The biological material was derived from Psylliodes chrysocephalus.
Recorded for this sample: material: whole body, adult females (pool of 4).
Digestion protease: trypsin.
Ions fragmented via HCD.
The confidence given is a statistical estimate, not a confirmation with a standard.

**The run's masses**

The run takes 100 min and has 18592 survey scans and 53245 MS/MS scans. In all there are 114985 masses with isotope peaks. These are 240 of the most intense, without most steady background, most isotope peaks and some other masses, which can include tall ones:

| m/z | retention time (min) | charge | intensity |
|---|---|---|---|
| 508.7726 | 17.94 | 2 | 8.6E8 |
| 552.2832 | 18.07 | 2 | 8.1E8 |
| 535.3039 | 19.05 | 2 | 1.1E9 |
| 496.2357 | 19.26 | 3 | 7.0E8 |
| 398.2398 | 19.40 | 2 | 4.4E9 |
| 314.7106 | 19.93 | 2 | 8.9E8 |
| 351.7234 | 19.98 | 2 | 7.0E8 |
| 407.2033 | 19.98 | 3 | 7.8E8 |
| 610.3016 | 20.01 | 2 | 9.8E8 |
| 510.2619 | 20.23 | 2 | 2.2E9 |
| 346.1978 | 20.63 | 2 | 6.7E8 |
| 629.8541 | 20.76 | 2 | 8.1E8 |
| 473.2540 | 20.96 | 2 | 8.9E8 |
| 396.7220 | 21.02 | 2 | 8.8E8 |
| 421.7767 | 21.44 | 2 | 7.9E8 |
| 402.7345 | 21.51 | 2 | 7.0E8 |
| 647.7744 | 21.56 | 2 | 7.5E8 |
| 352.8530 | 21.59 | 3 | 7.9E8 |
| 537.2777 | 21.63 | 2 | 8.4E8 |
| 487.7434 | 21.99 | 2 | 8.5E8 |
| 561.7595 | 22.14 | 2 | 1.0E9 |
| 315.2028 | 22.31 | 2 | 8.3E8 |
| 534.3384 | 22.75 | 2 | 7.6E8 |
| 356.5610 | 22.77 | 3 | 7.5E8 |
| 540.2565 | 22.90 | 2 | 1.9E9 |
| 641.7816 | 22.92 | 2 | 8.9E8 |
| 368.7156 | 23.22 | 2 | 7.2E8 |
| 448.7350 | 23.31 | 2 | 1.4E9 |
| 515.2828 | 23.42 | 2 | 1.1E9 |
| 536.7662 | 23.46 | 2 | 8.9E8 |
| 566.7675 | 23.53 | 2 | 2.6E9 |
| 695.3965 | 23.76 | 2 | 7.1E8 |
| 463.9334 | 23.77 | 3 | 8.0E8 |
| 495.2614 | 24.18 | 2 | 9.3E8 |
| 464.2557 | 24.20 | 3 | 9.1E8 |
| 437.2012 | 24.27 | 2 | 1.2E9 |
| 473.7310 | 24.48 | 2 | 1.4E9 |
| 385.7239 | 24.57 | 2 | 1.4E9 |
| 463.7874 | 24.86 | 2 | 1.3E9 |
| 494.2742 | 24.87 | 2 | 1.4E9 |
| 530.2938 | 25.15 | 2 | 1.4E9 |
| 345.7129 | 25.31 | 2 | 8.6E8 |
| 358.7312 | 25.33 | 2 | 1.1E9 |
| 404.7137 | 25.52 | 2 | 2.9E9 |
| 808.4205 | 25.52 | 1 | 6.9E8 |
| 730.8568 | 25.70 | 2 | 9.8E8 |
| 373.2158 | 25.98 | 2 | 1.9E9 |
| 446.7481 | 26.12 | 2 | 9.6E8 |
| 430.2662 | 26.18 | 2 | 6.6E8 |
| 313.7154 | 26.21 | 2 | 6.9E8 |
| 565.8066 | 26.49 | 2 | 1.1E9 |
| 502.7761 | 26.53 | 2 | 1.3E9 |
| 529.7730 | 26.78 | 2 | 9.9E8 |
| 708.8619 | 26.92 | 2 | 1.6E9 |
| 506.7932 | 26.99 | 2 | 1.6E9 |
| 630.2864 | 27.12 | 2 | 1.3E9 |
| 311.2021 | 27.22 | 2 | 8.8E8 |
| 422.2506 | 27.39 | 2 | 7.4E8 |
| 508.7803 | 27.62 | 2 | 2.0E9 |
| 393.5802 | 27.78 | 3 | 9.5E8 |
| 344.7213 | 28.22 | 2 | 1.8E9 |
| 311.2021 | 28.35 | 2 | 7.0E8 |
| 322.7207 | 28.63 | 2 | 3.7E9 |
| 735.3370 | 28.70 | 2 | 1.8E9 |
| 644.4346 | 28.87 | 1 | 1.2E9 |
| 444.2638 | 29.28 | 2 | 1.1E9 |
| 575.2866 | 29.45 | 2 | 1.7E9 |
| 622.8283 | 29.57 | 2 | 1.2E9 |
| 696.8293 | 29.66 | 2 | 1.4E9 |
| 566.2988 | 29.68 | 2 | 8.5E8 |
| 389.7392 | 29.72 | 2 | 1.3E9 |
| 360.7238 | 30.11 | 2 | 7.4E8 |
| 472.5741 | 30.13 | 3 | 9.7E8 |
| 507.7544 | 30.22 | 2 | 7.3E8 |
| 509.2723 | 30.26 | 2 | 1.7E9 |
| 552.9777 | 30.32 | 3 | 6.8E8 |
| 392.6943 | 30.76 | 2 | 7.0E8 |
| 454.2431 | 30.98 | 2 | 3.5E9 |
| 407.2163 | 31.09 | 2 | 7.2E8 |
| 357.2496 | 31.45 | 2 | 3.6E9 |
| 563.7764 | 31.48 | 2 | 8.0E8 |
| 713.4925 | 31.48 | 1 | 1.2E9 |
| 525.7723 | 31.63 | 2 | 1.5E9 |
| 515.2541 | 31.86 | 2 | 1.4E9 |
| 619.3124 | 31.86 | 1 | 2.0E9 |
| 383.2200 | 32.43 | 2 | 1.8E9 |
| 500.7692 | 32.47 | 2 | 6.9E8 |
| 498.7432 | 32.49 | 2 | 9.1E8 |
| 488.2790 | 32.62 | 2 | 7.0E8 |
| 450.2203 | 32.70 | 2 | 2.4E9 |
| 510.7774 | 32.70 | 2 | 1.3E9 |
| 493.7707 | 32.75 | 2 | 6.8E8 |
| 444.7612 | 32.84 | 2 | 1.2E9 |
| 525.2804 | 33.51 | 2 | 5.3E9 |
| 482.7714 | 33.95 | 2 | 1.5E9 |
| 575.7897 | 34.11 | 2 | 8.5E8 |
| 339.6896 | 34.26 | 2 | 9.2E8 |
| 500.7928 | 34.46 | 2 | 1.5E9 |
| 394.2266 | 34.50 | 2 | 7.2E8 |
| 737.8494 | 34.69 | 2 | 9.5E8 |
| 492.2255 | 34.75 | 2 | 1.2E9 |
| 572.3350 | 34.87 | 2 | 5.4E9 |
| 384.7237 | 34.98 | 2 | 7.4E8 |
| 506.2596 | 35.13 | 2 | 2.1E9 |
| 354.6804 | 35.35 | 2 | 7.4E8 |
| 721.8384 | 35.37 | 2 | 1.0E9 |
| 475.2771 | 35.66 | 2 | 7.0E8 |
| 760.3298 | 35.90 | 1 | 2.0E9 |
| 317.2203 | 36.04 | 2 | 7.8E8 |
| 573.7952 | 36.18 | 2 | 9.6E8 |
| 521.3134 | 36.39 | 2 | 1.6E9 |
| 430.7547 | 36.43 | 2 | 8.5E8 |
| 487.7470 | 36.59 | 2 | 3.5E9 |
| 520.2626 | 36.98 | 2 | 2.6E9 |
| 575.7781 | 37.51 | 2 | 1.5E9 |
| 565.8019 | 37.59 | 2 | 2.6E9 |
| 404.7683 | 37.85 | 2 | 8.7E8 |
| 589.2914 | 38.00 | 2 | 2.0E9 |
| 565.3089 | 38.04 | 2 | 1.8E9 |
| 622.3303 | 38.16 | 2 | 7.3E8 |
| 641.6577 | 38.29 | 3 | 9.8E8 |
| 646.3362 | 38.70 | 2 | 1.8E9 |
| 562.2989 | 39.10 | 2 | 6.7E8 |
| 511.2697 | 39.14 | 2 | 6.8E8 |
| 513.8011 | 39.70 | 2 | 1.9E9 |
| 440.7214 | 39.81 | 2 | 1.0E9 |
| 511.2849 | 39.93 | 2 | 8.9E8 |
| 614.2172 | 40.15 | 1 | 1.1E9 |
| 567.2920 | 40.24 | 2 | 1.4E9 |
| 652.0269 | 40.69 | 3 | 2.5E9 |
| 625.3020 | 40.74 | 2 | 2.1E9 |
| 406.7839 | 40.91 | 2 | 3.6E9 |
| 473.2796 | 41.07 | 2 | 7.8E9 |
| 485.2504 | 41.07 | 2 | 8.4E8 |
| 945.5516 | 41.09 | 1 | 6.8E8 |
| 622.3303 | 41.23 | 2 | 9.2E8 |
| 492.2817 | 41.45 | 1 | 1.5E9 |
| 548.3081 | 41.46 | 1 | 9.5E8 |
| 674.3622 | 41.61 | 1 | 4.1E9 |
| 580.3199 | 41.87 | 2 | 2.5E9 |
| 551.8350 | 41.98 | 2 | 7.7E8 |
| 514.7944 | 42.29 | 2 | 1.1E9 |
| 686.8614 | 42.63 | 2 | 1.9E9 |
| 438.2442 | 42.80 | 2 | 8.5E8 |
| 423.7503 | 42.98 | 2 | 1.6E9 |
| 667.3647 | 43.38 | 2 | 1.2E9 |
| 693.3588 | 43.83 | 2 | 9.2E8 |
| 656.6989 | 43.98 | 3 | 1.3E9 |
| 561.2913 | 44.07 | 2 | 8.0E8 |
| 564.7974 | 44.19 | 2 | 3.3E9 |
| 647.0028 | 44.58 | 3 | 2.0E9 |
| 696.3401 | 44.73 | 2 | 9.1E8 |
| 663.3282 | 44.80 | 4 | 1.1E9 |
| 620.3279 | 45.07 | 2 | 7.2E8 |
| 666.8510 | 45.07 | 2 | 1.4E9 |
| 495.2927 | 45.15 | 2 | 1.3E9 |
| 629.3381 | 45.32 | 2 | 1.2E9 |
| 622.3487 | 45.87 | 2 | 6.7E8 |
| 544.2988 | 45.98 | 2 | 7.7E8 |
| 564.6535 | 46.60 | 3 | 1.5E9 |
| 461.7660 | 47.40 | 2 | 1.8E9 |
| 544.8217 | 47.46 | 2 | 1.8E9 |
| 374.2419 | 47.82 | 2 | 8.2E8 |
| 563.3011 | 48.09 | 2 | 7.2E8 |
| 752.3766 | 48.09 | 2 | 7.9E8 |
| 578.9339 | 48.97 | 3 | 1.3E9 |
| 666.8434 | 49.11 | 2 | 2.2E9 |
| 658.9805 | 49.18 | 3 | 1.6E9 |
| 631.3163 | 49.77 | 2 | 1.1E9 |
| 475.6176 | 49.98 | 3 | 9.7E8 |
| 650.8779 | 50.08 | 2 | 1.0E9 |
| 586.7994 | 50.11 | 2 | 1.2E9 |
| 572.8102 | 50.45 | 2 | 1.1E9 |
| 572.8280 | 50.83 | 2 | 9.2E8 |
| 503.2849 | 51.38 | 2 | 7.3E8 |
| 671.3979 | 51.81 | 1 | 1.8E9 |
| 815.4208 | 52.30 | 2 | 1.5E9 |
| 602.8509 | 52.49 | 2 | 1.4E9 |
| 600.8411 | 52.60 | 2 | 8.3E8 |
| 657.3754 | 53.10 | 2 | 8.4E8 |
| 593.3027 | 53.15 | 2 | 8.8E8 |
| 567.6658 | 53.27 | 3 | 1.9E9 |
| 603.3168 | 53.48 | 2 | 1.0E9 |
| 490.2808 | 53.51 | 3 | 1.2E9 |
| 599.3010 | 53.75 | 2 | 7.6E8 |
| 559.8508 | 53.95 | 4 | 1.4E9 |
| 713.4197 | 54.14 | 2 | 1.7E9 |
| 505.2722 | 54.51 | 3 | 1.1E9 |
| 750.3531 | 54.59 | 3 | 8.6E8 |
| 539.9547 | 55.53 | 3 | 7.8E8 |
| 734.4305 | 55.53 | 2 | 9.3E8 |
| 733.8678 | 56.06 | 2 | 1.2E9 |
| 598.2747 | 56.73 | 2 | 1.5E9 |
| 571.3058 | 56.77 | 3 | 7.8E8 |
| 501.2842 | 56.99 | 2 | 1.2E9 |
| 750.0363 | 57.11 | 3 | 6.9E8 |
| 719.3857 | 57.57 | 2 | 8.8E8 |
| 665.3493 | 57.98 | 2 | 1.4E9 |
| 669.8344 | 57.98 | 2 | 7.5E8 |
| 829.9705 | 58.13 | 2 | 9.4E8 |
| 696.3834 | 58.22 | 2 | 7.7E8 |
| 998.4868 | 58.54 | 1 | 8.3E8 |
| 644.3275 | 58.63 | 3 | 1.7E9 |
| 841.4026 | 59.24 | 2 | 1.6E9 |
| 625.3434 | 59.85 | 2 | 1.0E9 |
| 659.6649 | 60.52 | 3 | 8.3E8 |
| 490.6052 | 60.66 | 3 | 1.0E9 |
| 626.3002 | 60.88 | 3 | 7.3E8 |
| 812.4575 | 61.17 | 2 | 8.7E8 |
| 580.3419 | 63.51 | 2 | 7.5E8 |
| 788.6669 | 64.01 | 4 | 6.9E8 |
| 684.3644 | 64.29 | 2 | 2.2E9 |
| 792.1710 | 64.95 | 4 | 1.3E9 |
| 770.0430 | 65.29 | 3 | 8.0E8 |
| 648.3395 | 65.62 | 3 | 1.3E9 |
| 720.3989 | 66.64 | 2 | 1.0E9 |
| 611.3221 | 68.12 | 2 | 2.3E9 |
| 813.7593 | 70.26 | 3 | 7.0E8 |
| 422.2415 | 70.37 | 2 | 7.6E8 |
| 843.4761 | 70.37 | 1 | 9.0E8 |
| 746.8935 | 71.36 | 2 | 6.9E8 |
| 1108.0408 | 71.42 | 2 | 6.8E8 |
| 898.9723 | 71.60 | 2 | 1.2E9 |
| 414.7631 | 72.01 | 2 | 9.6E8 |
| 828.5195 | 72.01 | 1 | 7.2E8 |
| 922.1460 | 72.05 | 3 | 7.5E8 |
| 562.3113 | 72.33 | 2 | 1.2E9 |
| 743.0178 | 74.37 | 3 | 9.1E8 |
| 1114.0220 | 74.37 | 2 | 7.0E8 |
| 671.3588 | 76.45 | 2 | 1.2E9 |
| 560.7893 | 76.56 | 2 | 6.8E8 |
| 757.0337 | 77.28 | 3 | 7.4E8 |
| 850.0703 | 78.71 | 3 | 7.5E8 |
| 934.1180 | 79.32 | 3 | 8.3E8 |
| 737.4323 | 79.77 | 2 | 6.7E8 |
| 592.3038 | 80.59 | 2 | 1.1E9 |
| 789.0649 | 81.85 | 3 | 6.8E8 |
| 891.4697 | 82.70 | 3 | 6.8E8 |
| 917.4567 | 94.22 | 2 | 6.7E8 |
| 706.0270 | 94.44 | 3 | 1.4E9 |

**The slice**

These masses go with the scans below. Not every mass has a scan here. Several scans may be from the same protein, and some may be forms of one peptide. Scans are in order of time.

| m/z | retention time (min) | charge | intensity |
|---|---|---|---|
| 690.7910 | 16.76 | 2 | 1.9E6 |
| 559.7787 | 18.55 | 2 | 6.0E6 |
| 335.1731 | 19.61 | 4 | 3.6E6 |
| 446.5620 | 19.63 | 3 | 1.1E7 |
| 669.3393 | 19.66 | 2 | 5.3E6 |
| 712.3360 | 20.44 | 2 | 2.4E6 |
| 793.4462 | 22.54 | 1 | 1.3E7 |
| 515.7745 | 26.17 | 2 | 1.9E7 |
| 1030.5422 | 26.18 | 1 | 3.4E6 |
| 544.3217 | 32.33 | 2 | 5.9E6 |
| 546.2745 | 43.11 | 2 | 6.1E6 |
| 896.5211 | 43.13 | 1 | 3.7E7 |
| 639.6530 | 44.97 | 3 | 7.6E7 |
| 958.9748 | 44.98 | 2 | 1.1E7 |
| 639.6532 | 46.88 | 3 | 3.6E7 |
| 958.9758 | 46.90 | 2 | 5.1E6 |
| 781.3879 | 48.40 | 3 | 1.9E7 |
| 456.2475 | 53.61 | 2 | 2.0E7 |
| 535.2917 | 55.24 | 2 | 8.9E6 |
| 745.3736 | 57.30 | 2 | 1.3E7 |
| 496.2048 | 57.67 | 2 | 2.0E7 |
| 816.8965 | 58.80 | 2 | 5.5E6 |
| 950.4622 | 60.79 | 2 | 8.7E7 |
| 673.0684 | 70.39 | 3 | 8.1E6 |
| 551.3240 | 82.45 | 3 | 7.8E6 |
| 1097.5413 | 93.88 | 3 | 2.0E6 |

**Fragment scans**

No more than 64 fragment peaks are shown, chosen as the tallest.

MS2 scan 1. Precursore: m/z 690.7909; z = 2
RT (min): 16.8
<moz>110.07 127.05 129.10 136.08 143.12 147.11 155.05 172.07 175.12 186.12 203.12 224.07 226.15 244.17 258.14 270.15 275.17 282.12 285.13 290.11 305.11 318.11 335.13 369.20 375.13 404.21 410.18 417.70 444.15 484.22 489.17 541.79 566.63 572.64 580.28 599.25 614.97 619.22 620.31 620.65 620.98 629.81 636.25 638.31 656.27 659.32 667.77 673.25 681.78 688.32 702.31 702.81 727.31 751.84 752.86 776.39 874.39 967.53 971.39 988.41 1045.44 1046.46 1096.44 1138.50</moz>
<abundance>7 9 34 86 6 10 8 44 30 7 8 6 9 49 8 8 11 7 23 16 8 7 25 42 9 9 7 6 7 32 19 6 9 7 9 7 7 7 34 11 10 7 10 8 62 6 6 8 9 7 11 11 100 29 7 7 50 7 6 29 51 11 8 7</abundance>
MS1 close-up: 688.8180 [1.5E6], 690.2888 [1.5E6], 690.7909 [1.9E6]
Labelled peaks:
175.12: y1+
369.20: y3+
484.22: y4+
599.25: y5+
656.27: y6+
727.31: y7+
874.39: y8+
988.41: y9+
1045.44: y10+
172.07: b2+
335.13: b3+
971.39: y9-NH3+
155.05: b2-NH3+
318.11: b3-NH3+
375.13: b4-NH3+
489.17: b5-NH3+
681.78: parent-NH3++
110.07: imm H
136.08: imm Y
Matches:
- GNYGNFAGDDGHR via the M+1 peak (0.99)

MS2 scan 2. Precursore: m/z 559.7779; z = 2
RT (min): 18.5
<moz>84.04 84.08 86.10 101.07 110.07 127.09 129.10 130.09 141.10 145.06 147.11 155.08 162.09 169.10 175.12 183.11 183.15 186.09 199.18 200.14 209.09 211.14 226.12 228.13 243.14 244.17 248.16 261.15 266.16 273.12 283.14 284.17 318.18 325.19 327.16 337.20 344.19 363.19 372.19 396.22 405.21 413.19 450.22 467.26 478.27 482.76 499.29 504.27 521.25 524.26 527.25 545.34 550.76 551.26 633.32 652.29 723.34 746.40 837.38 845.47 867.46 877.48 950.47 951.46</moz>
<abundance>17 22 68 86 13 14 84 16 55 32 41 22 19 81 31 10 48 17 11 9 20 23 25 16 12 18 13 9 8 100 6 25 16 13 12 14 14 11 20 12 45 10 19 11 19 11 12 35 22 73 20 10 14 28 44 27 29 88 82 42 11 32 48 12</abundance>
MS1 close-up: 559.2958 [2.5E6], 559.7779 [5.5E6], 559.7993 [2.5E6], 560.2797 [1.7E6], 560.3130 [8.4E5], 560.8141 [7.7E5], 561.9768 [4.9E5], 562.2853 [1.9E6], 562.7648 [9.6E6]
Labelled peaks:
147.11: y1+
363.19: y3+
450.22: y4+
521.25: y5+
652.29: y6+
723.34: y7+
837.38: y8+
950.47: y9+
524.26: y10++
169.10: b2+
396.22: b4+
467.26: b5+
129.10: y1-H2O+
130.09: y1-NH3+
141.10: a2+
551.26: parent-NH3++
325.19: internal-PIN
84.04: imm E-H2O
84.08: imm K-NH3
86.10: imm L/I
Matches:
- APINAMASSEK (0.99)
Further peaks fit a co-eluting peptide: SGQVLEVSGNK, charge 2, m/z 559.30; its peaks: b2+ 145.06, y2+ 261.15, b3+ 273.12, y3+ 318.18, b4+ 372.19, y4+ 405.21, y5+ 504.27, y6+ 633.32, y7+ 746.40, y8+ 845.47

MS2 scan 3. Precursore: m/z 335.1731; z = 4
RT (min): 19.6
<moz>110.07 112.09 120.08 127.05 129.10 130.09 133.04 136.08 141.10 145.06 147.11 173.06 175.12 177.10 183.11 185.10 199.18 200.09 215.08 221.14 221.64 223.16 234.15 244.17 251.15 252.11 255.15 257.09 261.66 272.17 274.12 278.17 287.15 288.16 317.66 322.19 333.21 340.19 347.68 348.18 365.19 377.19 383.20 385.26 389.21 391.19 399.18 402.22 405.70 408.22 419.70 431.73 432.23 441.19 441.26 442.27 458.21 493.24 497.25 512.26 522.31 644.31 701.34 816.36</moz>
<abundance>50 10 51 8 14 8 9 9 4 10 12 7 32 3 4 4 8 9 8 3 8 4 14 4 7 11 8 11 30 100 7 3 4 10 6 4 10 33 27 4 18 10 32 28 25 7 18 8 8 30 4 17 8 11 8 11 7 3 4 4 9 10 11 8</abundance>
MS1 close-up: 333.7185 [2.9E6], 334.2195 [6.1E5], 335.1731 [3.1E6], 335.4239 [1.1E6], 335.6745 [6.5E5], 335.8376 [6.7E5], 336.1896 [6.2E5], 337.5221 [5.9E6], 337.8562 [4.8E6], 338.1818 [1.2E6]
Labelled peaks:
175.12: y1+
272.17: y2+
385.26: y3+
522.31: y4+
261.66: y4++
347.68: y6++
383.20: y7++
431.73: y8++
288.16: y8+++
340.19: y9+++
389.21: y10+++
408.22: y11+++
173.06: b2+
644.31: b6+
701.34: b7+
816.36: b8+
255.15: y2-NH3+
458.21: b4-H2O+
145.06: a2+
223.16: internal-HI-CO
251.15: internal-HI
110.07: imm H
112.09: imm R-NH3
120.08: imm F
Matches:
- DGFRPAGDHIPR (0.99)

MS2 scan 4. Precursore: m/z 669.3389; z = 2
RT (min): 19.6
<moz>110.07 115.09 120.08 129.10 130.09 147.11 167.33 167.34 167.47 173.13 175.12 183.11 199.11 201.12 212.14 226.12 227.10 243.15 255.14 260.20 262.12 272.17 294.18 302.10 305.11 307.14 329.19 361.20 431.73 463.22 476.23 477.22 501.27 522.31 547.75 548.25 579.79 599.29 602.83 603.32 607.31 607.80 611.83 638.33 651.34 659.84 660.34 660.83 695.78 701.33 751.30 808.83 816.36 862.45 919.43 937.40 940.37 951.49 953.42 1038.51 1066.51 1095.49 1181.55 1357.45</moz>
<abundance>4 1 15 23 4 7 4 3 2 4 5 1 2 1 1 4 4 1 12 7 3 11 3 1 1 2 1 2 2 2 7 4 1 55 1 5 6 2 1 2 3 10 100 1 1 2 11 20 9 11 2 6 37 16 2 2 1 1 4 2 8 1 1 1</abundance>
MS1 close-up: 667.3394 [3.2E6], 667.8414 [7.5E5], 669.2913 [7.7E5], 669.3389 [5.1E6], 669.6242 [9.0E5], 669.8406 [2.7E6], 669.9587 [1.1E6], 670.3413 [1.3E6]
The same neutral mass as scan 3, in a different charge state and at about the same time. The peaks in common include scan 3's b7+, b8+, y1+, y2+, y4+ and y8++.
Labelled peaks:
175.12: y1+
272.17: y2+
522.31: y4+
862.45: y8+
431.73: y8++
611.83: y11++
476.23: b4+
701.33: b7+
816.36: b8+
953.42: b9+
477.22: b9++
1066.51: b10+
255.14: y2-NH3+
501.27: y9-NH3++
602.83: y11-H2O++
603.32: y11-NH3++
1038.51: a10+
660.34: parent-H2O++
660.83: parent-NH3++
226.12: internal-PAG
361.20: internal-GFR
110.07: imm H
120.08: imm F
Matches:
- DGFRPAGDHIPR (0.99)

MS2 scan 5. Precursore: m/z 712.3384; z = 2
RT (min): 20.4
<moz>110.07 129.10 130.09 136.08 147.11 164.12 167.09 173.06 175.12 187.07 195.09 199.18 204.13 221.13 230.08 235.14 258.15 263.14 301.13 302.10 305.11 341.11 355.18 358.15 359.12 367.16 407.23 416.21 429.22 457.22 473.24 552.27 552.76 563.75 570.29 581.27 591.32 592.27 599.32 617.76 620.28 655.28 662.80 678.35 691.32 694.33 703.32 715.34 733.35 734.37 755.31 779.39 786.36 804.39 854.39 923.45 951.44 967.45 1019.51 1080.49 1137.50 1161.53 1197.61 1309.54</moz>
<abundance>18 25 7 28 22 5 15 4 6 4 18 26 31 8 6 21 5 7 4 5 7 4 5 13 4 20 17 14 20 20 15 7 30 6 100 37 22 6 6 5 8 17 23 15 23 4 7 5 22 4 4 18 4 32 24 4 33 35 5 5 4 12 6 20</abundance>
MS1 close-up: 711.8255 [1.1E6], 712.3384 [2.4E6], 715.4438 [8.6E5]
Labelled peaks:
147.11: y1+
204.13: y2+
416.21: y4+
473.24: y5+
570.29: y6+
733.35: y7+
804.39: y8+
967.45: y9+
552.76: y10++
1161.53: y11+
581.27: y11++
662.80: y12++
263.14: b2+
457.22: b4+
620.28: b5+
691.32: b6+
854.39: b7+
951.44: b8+
129.10: y1-H2O+
130.09: y1-NH3+
552.27: y6-H2O+
715.34: y7-H2O+
235.14: a2+
429.22: a4+
703.32: parent-H2O++
167.09: internal-GH-CO
173.06: internal-DG
195.09: internal-GH
301.13: internal-HY
358.15: internal-YGH
367.16: internal-PGPD
110.07: imm H
136.08: imm Y
Matches:
- VYGHYAYPGPDGK (0.99)

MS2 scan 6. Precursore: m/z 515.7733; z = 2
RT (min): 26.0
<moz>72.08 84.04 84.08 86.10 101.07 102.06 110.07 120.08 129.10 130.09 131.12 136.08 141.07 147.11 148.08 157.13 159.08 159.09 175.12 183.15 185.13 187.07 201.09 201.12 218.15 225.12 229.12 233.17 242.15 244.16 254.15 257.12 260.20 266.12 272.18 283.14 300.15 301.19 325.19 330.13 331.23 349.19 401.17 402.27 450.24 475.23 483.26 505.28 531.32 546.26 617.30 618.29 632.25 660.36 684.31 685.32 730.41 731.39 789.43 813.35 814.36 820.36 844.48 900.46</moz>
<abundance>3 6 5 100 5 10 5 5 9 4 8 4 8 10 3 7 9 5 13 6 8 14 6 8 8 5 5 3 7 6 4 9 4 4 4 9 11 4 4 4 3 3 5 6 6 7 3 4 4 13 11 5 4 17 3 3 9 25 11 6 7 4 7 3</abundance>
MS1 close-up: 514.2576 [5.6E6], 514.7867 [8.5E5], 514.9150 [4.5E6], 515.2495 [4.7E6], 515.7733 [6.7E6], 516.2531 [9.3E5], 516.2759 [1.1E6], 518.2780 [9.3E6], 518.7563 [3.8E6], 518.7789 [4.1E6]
Labelled peaks:
147.11: y1+
218.15: y2+
331.23: y3+
402.27: y4+
531.32: y5+
660.36: y6+
731.39: y7+
844.48: y8+
187.07: b2+
300.15: b3+
129.10: y1-H2O+
130.09: y1-NH3+
201.12: y2-NH3+
159.08: a2+
157.13: internal-LA-CO
185.13: internal-LA
201.09: internal-AE
229.12: internal-DL
330.13: internal-AEQ(deam)
401.17: internal-AEQ(deam)A
84.04: imm E-H2O
84.08: imm K-NH3
86.10: imm L/I
102.06: imm E
Matches:
- ADLAEQ(deam)AIAK (0.99)

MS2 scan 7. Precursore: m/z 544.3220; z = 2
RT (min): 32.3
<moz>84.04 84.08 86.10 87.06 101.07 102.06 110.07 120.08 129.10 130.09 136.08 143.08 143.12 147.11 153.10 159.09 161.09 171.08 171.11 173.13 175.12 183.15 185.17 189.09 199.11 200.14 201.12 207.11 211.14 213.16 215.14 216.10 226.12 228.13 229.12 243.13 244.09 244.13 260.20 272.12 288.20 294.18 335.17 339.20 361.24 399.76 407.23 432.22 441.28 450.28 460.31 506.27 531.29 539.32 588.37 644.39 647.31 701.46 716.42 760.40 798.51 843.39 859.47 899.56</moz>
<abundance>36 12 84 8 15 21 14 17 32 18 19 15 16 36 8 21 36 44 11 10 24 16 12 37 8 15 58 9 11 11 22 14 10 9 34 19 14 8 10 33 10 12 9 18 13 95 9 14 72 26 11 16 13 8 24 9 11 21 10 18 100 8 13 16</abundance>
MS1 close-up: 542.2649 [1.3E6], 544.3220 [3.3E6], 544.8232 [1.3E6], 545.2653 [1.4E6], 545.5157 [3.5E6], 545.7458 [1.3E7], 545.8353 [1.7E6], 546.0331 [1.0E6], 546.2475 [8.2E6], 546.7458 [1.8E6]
Labelled peaks:
147.11: y1+
260.20: y2+
361.24: y3+
460.31: y4+
588.37: y5+
701.46: y6+
798.51: y7+
399.76: y7++
899.56: y8+
450.28: y8++
189.09: b2+
129.10: y1-H2O+
130.09: y1-NH3+
441.28: y8-H2O++
171.08: b2-H2O+
272.12: b3-H2O+
161.09: a2+
171.11: internal-TP-CO
173.13: internal-VT-CO
183.15: internal-PL-CO
199.11: internal-TP
200.14: internal-QV-CO
201.12: internal-VT
211.14: internal-PL
215.14: internal-TL
228.13: internal-QV
339.20: internal-PLQ
539.32: internal-PLQVT
84.04: imm Q-NH3
84.08: imm K-NH3
86.10: imm L/I
101.07: imm Q
Matches:
- TSTPLQVTLK (0.99)

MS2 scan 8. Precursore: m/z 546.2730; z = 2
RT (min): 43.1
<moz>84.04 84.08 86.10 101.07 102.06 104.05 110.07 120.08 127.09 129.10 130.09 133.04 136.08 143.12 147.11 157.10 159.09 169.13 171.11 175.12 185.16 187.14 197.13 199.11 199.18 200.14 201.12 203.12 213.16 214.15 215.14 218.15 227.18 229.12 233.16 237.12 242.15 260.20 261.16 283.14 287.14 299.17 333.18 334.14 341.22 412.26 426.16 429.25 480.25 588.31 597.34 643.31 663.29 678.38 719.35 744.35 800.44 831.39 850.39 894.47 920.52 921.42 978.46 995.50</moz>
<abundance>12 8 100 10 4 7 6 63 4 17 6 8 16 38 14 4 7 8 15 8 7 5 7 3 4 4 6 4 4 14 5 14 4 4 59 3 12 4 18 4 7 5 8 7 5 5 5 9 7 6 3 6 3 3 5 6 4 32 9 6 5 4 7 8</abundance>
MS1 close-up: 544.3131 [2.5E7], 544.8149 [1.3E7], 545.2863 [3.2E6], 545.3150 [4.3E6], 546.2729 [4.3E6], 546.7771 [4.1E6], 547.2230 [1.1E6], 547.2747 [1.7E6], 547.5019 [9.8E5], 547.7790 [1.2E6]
Labelled peaks:
147.11: y1+
218.15: y2+
333.18: y3+
480.25: y4+
643.31: y5+
744.35: y6+
831.39: y7+
978.46: y8+
261.16: b2+
129.10: y1-H2O+
130.09: y1-NH3+
200.14: y2-H2O+
201.12: y2-NH3+
233.16: a2+
334.14: internal-FDA
426.16: internal-YFD
84.08: imm K-NH3
86.10: imm L/I
120.08: imm F
136.08: imm Y
Matches:
- LFSTYFDAK (0.99)

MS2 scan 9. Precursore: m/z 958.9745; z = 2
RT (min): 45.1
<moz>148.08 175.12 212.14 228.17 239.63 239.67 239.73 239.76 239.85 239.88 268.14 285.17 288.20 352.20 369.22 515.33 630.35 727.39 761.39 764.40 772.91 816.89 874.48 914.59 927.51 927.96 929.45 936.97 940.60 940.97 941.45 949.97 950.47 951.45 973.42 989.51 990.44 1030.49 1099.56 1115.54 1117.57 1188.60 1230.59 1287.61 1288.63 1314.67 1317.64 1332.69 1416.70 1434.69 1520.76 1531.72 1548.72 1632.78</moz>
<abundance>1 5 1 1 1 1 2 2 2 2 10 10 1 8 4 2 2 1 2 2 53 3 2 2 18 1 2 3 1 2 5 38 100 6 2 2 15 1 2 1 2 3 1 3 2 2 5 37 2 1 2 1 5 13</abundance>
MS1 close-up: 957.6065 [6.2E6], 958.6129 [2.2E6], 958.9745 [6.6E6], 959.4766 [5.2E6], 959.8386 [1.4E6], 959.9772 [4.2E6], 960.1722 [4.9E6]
Labelled peaks:
175.12: y1+
369.22: y3+
727.39: y7+
927.51: y9+
1099.56: y11+
1230.59: y12+
1287.61: y13+
1434.69: y14+
1632.78: y16+
816.89: y16++
285.17: b2+
990.44: b9+
1548.72: b15+
352.20: y3-NH3+
268.14: b2-NH3+
973.42: b9-NH3+
949.97: parent-H2O++
950.47: parent-NH3++
Matches:
- QRPTFGMGDSLGGPFPPR (0.99)

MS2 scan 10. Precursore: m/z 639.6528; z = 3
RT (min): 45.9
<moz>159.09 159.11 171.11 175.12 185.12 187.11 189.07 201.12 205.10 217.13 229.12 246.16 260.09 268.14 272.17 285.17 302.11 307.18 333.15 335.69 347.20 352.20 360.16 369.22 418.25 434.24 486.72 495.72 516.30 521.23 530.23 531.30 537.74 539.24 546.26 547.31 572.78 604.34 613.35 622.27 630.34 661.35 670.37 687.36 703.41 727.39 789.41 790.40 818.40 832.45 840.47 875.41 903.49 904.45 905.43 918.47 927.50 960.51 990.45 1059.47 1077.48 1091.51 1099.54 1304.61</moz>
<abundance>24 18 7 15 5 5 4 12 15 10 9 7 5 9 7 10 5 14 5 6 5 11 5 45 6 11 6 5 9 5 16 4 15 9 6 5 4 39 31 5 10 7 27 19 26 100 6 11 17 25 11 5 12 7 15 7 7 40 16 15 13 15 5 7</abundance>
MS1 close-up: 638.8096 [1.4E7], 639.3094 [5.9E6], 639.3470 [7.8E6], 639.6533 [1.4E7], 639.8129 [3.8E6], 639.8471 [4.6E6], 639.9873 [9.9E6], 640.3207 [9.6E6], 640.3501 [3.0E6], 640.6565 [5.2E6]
Same neutral mass as scan 9, at another charge. The peaks in common include that scan's b2+, b9+, y1+, y3+, y7+, y9+ and y11+.
Labelled peaks:
175.12: y1+
272.17: y2+
369.22: y3+
185.12: y3++
516.30: y4+
613.35: y5+
307.18: y5++
670.37: y6+
335.69: y6++
727.39: y7+
840.47: y8+
927.50: y9+
1099.54: y11+
285.17: b2+
630.34: b5+
687.36: b6+
818.40: b7+
875.41: b8+
990.45: b9+
495.72: b9++
1077.48: b10+
539.24: b10++
1304.61: b13+
352.20: y3-NH3+
268.14: b2-NH3+
486.72: b9-H2O++
1059.47: b10-H2O+
530.23: b10-H2O++
790.40: a7+
171.11: internal-LG
189.07: internal-GM
201.12: internal-SL
205.10: internal-FG
260.09: internal-GDS
Matches:
- QRPTFGMGDSLGGPFPPR (0.99)

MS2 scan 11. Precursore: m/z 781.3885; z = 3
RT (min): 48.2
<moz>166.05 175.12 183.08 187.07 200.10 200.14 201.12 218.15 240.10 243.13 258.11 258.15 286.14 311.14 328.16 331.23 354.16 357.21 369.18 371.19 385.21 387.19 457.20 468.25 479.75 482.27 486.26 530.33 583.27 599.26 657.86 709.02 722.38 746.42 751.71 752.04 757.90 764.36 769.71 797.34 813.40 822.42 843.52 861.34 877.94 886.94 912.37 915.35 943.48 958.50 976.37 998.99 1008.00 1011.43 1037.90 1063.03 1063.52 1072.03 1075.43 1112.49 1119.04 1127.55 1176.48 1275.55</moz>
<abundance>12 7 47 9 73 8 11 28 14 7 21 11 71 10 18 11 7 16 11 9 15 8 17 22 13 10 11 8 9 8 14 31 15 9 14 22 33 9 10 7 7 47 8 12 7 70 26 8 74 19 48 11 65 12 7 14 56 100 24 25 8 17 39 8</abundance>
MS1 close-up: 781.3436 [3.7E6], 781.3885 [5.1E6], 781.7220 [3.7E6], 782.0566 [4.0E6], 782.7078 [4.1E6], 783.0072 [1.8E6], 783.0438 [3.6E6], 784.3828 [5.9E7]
Labelled peaks:
218.15: y2+
331.23: y3+
530.33: y5+
657.86: y12++
722.38: y13++
757.90: y14++
822.42: y15++
886.94: y16++
943.48: y17++
1008.00: y18++
1072.03: y19++
200.10: b2+
328.16: b3+
457.20: b4+
200.14: y2-H2O+
201.12: y2-NH3+
813.40: y15-H2O++
877.94: y16-H2O++
998.99: y18-H2O++
1063.03: y19-H2O++
1063.52: y19-NH3++
1127.55: y20-NH3++
183.08: b2-NH3+
311.14: b3-NH3+
1011.43: b9-NH3+
187.07: internal-AD
240.10: internal-QE-H2O
243.13: internal-EL
258.11: internal-QE
371.19: internal-QEL
Matches:
- AQQELEEAEERADLAEQAIAK (0.99)

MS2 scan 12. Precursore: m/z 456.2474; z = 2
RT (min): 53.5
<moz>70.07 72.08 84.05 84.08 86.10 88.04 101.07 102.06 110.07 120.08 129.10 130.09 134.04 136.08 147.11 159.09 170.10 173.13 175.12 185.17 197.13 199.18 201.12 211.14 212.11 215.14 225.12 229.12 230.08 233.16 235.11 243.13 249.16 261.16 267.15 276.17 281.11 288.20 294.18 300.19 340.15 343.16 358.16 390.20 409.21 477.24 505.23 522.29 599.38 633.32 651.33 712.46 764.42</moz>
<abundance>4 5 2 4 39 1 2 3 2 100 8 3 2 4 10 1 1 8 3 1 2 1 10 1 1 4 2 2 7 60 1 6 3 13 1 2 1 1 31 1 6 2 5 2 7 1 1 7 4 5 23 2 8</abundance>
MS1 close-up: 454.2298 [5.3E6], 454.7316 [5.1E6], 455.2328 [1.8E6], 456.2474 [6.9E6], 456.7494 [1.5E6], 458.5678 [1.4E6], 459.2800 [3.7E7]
Labelled peaks:
147.11: y1+
294.18: y2+
409.21: y3+
522.29: y4+
651.33: y5+
764.42: y6+
261.16: b2+
390.20: b3+
129.10: y1-H2O+
130.09: y1-NH3+
276.17: y2-H2O+
633.32: y5-H2O+
233.16: a2+
201.12: internal-LD-CO
215.14: internal-LE-CO
225.12: internal-LE-H2O
229.12: internal-LD
243.13: internal-LE
340.15: internal-ELD-H2O
358.16: internal-ELD
505.23: internal-ELDF
84.05: imm E-H2O
84.08: imm K-NH3
86.10: imm L/I
88.04: imm D
102.06: imm E
120.08: imm F
Matches:
- FLELDFK (0.99)

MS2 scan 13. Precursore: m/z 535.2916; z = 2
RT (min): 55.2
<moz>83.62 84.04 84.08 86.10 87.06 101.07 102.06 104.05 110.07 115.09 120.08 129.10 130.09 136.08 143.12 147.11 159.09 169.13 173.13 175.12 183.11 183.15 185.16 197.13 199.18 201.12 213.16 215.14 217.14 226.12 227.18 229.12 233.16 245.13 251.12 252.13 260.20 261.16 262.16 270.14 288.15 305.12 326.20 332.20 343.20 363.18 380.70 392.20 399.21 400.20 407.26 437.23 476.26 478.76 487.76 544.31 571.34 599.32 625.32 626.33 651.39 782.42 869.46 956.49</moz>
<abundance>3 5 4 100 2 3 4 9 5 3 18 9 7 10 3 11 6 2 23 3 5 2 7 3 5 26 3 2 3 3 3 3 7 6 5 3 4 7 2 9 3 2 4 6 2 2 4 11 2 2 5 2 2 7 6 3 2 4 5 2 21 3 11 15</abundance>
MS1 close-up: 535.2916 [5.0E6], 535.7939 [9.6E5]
Labelled peaks:
147.11: y1+
260.20: y2+
407.26: y3+
651.39: y5+
326.20: y5++
782.42: y6+
869.46: y7+
956.49: y8+
201.12: b2+
288.15: b3+
129.10: y1-H2O+
130.09: y1-NH3+
183.11: b2-H2O+
270.14: b3-H2O+
173.13: a2+
217.14: internal-PF-CO
233.16: internal-FI-CO
245.13: internal-PF
261.16: internal-FI
392.20: internal-PFF
84.08: imm K-NH3
86.10: imm L/I
104.05: imm M
120.08: imm F
Matches:
- ISSMPFFIK (0.99)

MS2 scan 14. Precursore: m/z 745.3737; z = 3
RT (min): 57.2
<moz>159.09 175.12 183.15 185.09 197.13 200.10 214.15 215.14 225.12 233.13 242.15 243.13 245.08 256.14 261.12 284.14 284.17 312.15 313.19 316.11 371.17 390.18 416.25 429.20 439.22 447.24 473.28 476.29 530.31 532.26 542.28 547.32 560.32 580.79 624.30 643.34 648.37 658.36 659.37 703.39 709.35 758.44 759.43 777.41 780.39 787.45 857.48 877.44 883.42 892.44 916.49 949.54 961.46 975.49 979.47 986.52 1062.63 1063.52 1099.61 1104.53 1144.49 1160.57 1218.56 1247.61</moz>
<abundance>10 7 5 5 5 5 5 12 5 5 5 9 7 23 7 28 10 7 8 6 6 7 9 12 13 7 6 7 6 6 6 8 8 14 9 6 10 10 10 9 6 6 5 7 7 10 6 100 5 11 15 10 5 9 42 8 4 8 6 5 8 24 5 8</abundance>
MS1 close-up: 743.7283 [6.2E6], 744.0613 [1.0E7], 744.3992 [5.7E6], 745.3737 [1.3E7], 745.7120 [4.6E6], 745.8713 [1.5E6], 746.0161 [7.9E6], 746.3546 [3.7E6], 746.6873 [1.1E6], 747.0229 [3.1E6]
Labelled peaks:
284.17: y2+
447.24: y3+
560.32: y4+
787.45: y6+
916.49: y7+
780.39: y13++
261.12: b2+
473.28: b4+
975.49: b9+
1104.53: b10+
1218.56: b11+
233.13: a2+
Matches:
- YPIVNSSVDENVENILYHK via the M+1 peak (0.60)
- YPIVN(deam)SSVDENVENILYHK (0.20)
- YPIVNSSVDEN(deam)VENILYHK (0.05)

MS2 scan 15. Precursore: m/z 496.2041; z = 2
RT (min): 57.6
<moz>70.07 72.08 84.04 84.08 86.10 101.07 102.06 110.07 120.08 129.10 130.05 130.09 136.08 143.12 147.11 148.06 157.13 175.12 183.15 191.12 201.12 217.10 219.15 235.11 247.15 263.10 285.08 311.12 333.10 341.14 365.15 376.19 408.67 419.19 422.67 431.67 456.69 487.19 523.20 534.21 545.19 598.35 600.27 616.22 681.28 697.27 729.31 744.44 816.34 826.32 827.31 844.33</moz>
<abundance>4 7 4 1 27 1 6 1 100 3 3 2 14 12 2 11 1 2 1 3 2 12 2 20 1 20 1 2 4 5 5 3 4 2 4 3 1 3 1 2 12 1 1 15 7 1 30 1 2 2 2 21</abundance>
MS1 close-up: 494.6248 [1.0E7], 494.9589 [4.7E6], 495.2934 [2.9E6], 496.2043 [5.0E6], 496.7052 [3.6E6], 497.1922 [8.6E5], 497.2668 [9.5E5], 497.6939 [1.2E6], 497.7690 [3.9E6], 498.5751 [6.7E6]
Labelled peaks:
148.06: y1+
311.12: y2+
545.19: y4+
616.22: y5+
729.31: y6+
263.10: b2+
376.19: b3+
130.05: y1-H2O+
826.32: y7-H2O+
235.11: a2+
419.19: internal-LAPD(na)
70.07: imm P
84.04: imm E-H2O
86.10: imm L/I
102.06: imm E
120.08: imm F
136.08: imm Y
Matches:
- FDLAPDYE, carrying a sodium ion in place of a proton (+21.982 Da) at an undetermined site (0.90)

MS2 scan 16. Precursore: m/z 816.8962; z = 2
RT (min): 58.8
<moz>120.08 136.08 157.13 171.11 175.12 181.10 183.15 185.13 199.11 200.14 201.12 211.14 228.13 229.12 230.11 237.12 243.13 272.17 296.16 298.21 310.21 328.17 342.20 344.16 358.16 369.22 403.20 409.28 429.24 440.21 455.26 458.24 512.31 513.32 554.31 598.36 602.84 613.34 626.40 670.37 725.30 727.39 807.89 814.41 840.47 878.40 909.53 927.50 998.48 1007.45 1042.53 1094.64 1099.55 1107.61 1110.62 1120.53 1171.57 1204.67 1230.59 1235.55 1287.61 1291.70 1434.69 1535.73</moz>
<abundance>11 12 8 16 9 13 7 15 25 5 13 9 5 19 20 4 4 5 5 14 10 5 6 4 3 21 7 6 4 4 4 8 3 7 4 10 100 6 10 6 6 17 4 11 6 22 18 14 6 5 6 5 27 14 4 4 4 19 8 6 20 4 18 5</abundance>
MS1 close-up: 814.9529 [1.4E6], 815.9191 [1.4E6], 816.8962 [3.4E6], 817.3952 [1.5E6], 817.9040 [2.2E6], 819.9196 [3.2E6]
Against scan 9, the neutral mass is about 284.16 Da lighter. The peaks in common include scan 9's y1+, y3+, y7+, y9+, y11+, y12+, y13+ and y14+.
Labelled peaks:
175.12: y1+
272.17: y2+
369.22: y3+
613.34: y5+
670.37: y6+
727.39: y7+
840.47: y8+
927.50: y9+
1042.53: y10+
1099.55: y11+
1230.59: y12+
1287.61: y13+
1434.69: y14+
1535.73: y15+
199.11: b2+
403.20: b4+
181.10: b2-H2O+
328.17: b3-H2O+
171.11: a2+
807.89: parent-H2O++
228.13: internal-LGG
120.08: imm F
Matches:
- PTFGMGDSLGGPFPPR (0.99)

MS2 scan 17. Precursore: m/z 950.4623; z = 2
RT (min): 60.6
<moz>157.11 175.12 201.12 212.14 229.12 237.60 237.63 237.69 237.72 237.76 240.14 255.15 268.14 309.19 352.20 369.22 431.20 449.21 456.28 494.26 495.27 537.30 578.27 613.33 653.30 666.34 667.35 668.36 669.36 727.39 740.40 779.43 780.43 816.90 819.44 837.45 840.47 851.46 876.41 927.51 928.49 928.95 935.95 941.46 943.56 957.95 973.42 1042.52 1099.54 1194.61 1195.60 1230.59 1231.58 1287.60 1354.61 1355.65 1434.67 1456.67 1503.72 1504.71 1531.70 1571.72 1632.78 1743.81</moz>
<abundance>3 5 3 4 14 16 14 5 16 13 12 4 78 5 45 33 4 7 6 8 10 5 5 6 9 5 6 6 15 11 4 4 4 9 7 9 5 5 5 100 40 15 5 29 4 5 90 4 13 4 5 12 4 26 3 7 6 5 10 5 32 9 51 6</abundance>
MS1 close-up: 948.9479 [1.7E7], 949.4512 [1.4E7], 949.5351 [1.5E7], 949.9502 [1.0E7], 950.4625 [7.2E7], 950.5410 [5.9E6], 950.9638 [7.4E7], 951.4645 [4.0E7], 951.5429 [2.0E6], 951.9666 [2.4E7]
Relative to scan 9, this peptide measures about 17.02 Da lighter. Shared peaks include scan 9's y3+, y7+, y9+, y11+, y12+, y14+, y16+ and y16++. Shifted by that mass: scan 9's b2+ to 268.14, b9+ to 973.42, b15+ to 1531.70.
Labelled peaks:
175.12: y1+
369.22: y3+
727.39: y7+
840.47: y8+
927.51: y9+
1042.52: y10+
1099.54: y11+
1230.59: y12+
1434.67: y14+
1632.78: y16+
816.90: y16++
268.14: b2+
973.42: b9+
1531.70: b15+
157.11: y1-H2O+
255.15: y2-NH3+
352.20: y3-NH3+
449.21: b4-NH3+
653.30: b6-NH3+
578.27: b11-H2O++
240.14: a2+
941.46: parent-H2O++
201.12: internal-SL
Matches:
- (pyro)-QRPTFGMGDSLGGPFPPR (0.99)

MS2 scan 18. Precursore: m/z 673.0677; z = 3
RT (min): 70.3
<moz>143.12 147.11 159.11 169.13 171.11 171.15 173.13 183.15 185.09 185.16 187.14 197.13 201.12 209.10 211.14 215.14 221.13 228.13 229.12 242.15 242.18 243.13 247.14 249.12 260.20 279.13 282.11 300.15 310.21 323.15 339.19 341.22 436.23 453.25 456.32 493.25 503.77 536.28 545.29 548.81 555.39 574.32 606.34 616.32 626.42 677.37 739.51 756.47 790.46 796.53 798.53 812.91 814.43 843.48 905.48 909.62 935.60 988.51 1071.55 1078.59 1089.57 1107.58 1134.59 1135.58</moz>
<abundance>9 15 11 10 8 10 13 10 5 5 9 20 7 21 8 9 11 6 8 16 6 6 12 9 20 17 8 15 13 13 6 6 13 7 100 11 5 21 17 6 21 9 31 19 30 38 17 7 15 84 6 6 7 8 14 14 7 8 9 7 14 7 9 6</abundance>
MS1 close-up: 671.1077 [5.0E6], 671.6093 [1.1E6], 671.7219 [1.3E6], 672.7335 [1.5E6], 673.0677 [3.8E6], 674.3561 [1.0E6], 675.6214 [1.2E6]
Labelled peaks:
147.11: y1+
260.20: y2+
456.32: y4+
555.39: y5+
626.42: y6+
739.51: y7+
796.53: y8+
209.10: b2+
323.15: b3+
436.23: b4+
493.25: b5+
606.34: b6+
677.37: b7+
339.19: b7++
790.46: b8+
905.48: b9+
453.25: b9++
503.77: b10++
1107.58: b11+
242.18: y2-H2O+
988.51: b10-H2O+
1089.57: b11-H2O+
545.29: b11-H2O++
143.12: internal-IG-CO
169.13: internal-VP-CO
171.11: internal-IG
187.14: internal-TI-CO
197.13: internal-VP
201.12: internal-LD-CO
215.14: internal-TI
228.13: internal-NI
229.12: internal-LD
242.15: internal-GIA
300.15: internal-ALD
310.21: internal-PVI
341.22: internal-GLAV
Matches:
- AHNIGIALDTTIGLAVPVIK via the M+1 peak (0.99)

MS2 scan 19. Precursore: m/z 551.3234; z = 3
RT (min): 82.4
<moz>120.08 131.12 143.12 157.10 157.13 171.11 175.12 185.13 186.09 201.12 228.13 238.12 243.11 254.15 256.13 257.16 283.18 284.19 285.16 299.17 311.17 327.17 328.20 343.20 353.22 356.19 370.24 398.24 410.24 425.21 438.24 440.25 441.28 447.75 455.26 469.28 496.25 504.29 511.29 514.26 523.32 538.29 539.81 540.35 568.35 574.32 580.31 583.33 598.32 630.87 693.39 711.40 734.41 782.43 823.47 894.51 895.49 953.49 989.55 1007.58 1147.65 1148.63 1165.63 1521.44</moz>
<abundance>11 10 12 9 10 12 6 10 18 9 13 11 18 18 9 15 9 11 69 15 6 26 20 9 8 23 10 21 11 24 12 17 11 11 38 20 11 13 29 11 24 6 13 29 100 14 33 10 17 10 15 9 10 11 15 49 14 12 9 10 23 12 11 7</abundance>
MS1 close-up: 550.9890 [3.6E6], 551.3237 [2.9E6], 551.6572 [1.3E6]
Labelled peaks:
574.32: y7+
157.10: b2+
285.16: b3+
398.24: b4+
455.26: b5+
568.35: b6+
823.47: b9+
894.51: b10+
1007.58: b11+
171.11: y2-H2O+
228.13: y3-H2O+
438.24: b5-NH3+
734.41: b8-H2O+
1147.65: b13-H2O+
1148.63: b13-NH3+
257.16: a3+
370.24: a4+
540.35: a6+
186.09: internal-AGG
238.12: internal-PSA-H2O
243.11: internal-AGGG
256.13: internal-PSA
327.17: internal-PSAA
343.20: internal-SAAI
356.19: internal-GQLG
511.29: internal-PSAAIA
Matches:
- VGQLGIPSAAIASLAGGGL (0.90)

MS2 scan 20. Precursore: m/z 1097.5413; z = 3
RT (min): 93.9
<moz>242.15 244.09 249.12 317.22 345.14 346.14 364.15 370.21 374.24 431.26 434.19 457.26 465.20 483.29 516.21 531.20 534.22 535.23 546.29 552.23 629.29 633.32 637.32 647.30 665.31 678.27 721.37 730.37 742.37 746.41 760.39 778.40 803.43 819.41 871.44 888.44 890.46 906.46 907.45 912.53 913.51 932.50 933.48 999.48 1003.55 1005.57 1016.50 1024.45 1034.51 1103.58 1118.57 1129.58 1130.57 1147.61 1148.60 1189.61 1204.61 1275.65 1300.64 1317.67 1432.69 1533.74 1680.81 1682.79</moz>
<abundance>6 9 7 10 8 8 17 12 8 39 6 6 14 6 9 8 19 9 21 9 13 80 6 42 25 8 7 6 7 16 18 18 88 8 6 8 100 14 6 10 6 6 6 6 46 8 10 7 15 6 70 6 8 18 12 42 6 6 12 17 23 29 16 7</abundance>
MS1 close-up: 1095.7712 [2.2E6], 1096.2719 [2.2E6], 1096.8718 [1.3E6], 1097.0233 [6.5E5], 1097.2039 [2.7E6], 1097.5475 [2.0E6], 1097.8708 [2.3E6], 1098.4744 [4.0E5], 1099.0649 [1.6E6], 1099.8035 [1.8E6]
Labelled peaks:
317.22: y3+
374.24: y4+
431.26: y5+
546.29: y6+
633.32: y7+
746.41: y8+
803.43: y9+
890.46: y10+
1003.55: y11+
1118.57: y12+
1189.61: y13+
1317.67: y14+
1432.69: y15+
1533.74: y16+
1680.81: y17+
364.15: b3+
465.20: b4+
552.23: b5+
665.31: b6+
778.40: b7+
906.46: b8+
1034.51: b9+
1147.61: b10+
1275.65: b12+
1300.64: y14-NH3+
346.14: b3-H2O+
534.22: b5-H2O+
647.30: b6-H2O+
760.39: b7-H2O+
888.44: b8-H2O+
1016.50: b9-H2O+
1129.58: b10-H2O+
1130.57: b10-NH3+
242.15: internal-LQ
244.09: internal-N(deam)Q
249.12: internal-FT
345.14: internal-TN(deam)Q
370.21: internal-LQQ
Matches:
- TDFTSILQQLGATTMFTN(deam)QADLSGISDGGGLK via the M+2 peak (0.90)

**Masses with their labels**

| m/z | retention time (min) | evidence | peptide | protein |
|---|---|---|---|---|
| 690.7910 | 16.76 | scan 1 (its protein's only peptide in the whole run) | GNYGNFAGDDGHR via the M+1 peak | RRM domain-containing protein (A0A9P0D034) (rests on one peptide) |
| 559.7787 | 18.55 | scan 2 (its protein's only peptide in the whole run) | APINAMASSEK | RRM domain-containing protein (A0A9P0D034) (rests on one peptide) |
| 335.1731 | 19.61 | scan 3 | DGFRPAGDHIPR | Uncharacterized protein (A0A9P0CUI9) |
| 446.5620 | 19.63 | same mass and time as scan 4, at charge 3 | DGFRPAGDHIPR | Uncharacterized protein (A0A9P0CUI9) |
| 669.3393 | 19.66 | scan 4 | DGFRPAGDHIPR | Uncharacterized protein (A0A9P0CUI9) |
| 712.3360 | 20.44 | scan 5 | VYGHYAYPGPDGK | Uncharacterized protein (A0A9P0CUI9) |
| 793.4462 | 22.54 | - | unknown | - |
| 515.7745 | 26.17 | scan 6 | ADLAEQ(deam)AIAK | Myosin heavy chain, muscle (A0A9P0CBR1) |
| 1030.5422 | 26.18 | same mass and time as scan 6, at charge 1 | ADLAEQ(deam)AIAK | Myosin heavy chain, muscle (A0A9P0CBR1) |
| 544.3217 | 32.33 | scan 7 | TSTPLQVTLK | Delta(14)-sterol reductase (A0A9P0GMB6) |
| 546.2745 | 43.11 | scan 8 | LFSTYFDAK | Delta(14)-sterol reductase (A0A9P0GMB6) |
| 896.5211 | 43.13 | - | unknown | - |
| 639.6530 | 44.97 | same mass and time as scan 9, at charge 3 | QRPTFGMGDSLGGPFPPR | Myosin heavy chain, muscle (A0A9P0CBR1) |
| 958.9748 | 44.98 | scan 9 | QRPTFGMGDSLGGPFPPR | Myosin heavy chain, muscle (A0A9P0CBR1) |
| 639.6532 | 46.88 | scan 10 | QRPTFGMGDSLGGPFPPR | Myosin heavy chain, muscle (A0A9P0CBR1) |
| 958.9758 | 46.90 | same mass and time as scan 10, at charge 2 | QRPTFGMGDSLGGPFPPR | Myosin heavy chain, muscle (A0A9P0CBR1) |
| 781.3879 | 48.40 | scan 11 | AQQELEEAEERADLAEQAIAK | Myosin heavy chain, muscle (A0A9P0CBR1) |
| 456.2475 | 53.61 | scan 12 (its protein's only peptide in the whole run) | FLELDFK | Serpin domain-containing protein (A0A9P0GGI6) (rests on one peptide) |
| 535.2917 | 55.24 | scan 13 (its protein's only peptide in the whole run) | ISSMPFFIK | Dihydrolipoamide acetyltransferase component of pyruvate dehydrogenase complex (A0A9P0DAZ0) (rests on one peptide) |
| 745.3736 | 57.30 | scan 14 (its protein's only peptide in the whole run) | YPIVNSSVDENVENILYHK via the M+1 peak (uncertain) | Dihydrolipoamide acetyltransferase component of pyruvate dehydrogenase complex (A0A9P0DAZ0) (rests on one peptide) |
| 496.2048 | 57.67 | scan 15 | FDLAPDYE with a sodium ion in place of a proton (+21.982 Da); the site is not settled | Myosin heavy chain, muscle (A0A9P0CBR1) |
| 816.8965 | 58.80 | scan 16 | PTFGMGDSLGGPFPPR | Myosin heavy chain, muscle (A0A9P0CBR1) |
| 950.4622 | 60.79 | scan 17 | (pyro)-QRPTFGMGDSLGGPFPPR | Myosin heavy chain, muscle (A0A9P0CBR1) |
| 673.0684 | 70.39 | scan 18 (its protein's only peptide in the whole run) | AHNIGIALDTTIGLAVPVIK via the M+1 peak | Dihydrolipoamide acetyltransferase component of pyruvate dehydrogenase complex (A0A9P0DAZ0) (rests on one peptide) |
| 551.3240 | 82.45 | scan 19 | VGQLGIPSAAIASLAGGGL | Uncharacterized protein (A0A9P0CUI9) |
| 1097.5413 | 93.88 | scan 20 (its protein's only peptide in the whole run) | TDFTSILQQLGATTMFTN(deam)QADLSGISDGGGLK via the M+2 peak | Serpin domain-containing protein (A0A9P0GGI6) (rests on one peptide) |

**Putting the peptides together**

- Scans 1 and 2: 2 peptides of RRM domain-containing protein (PSYICH_LOCUS8909, A0A9P0D034). These scans cover residues 176-188 and 264-274 of its 300 residues.
- Scans 3, 4, 5 and 19: 3 peptides of Uncharacterized protein (PSYICH_LOCUS5385, A0A9P0CUI9). These scans cover residues 120-132, 143-154 and 161-179 of its 180 residues.
- Scans 6, 9, 10, 11, 15, 16 and 17: 5 peptides of Myosin heavy chain, muscle (PSYICH_LOCUS1747, A0A9P0CBR1). These scans cover residues 1896-1916 and 1937-1962 of its 1962 residues.
- Scans 7 and 8: 2 peptides of Delta(14)-sterol reductase (PSYICH_LOCUS14448, A0A9P0GMB6). These scans cover residues 92-101 and 286-294 of its 665 residues.
- Scans 12 and 20: 2 peptides of Serpin domain-containing protein (PSYICH_LOCUS15020, A0A9P0GGI6). These scans cover residues 234-240 and 291-322 of its 388 residues.
- Scans 13, 14 and 18: 3 peptides of Dihydrolipoamide acetyltransferase component of pyruvate dehydrogenase complex (PSYICH_LOCUS15069, A0A9P0DAZ0). These scans cover residues 252-260 and 269-307 of its 428 residues.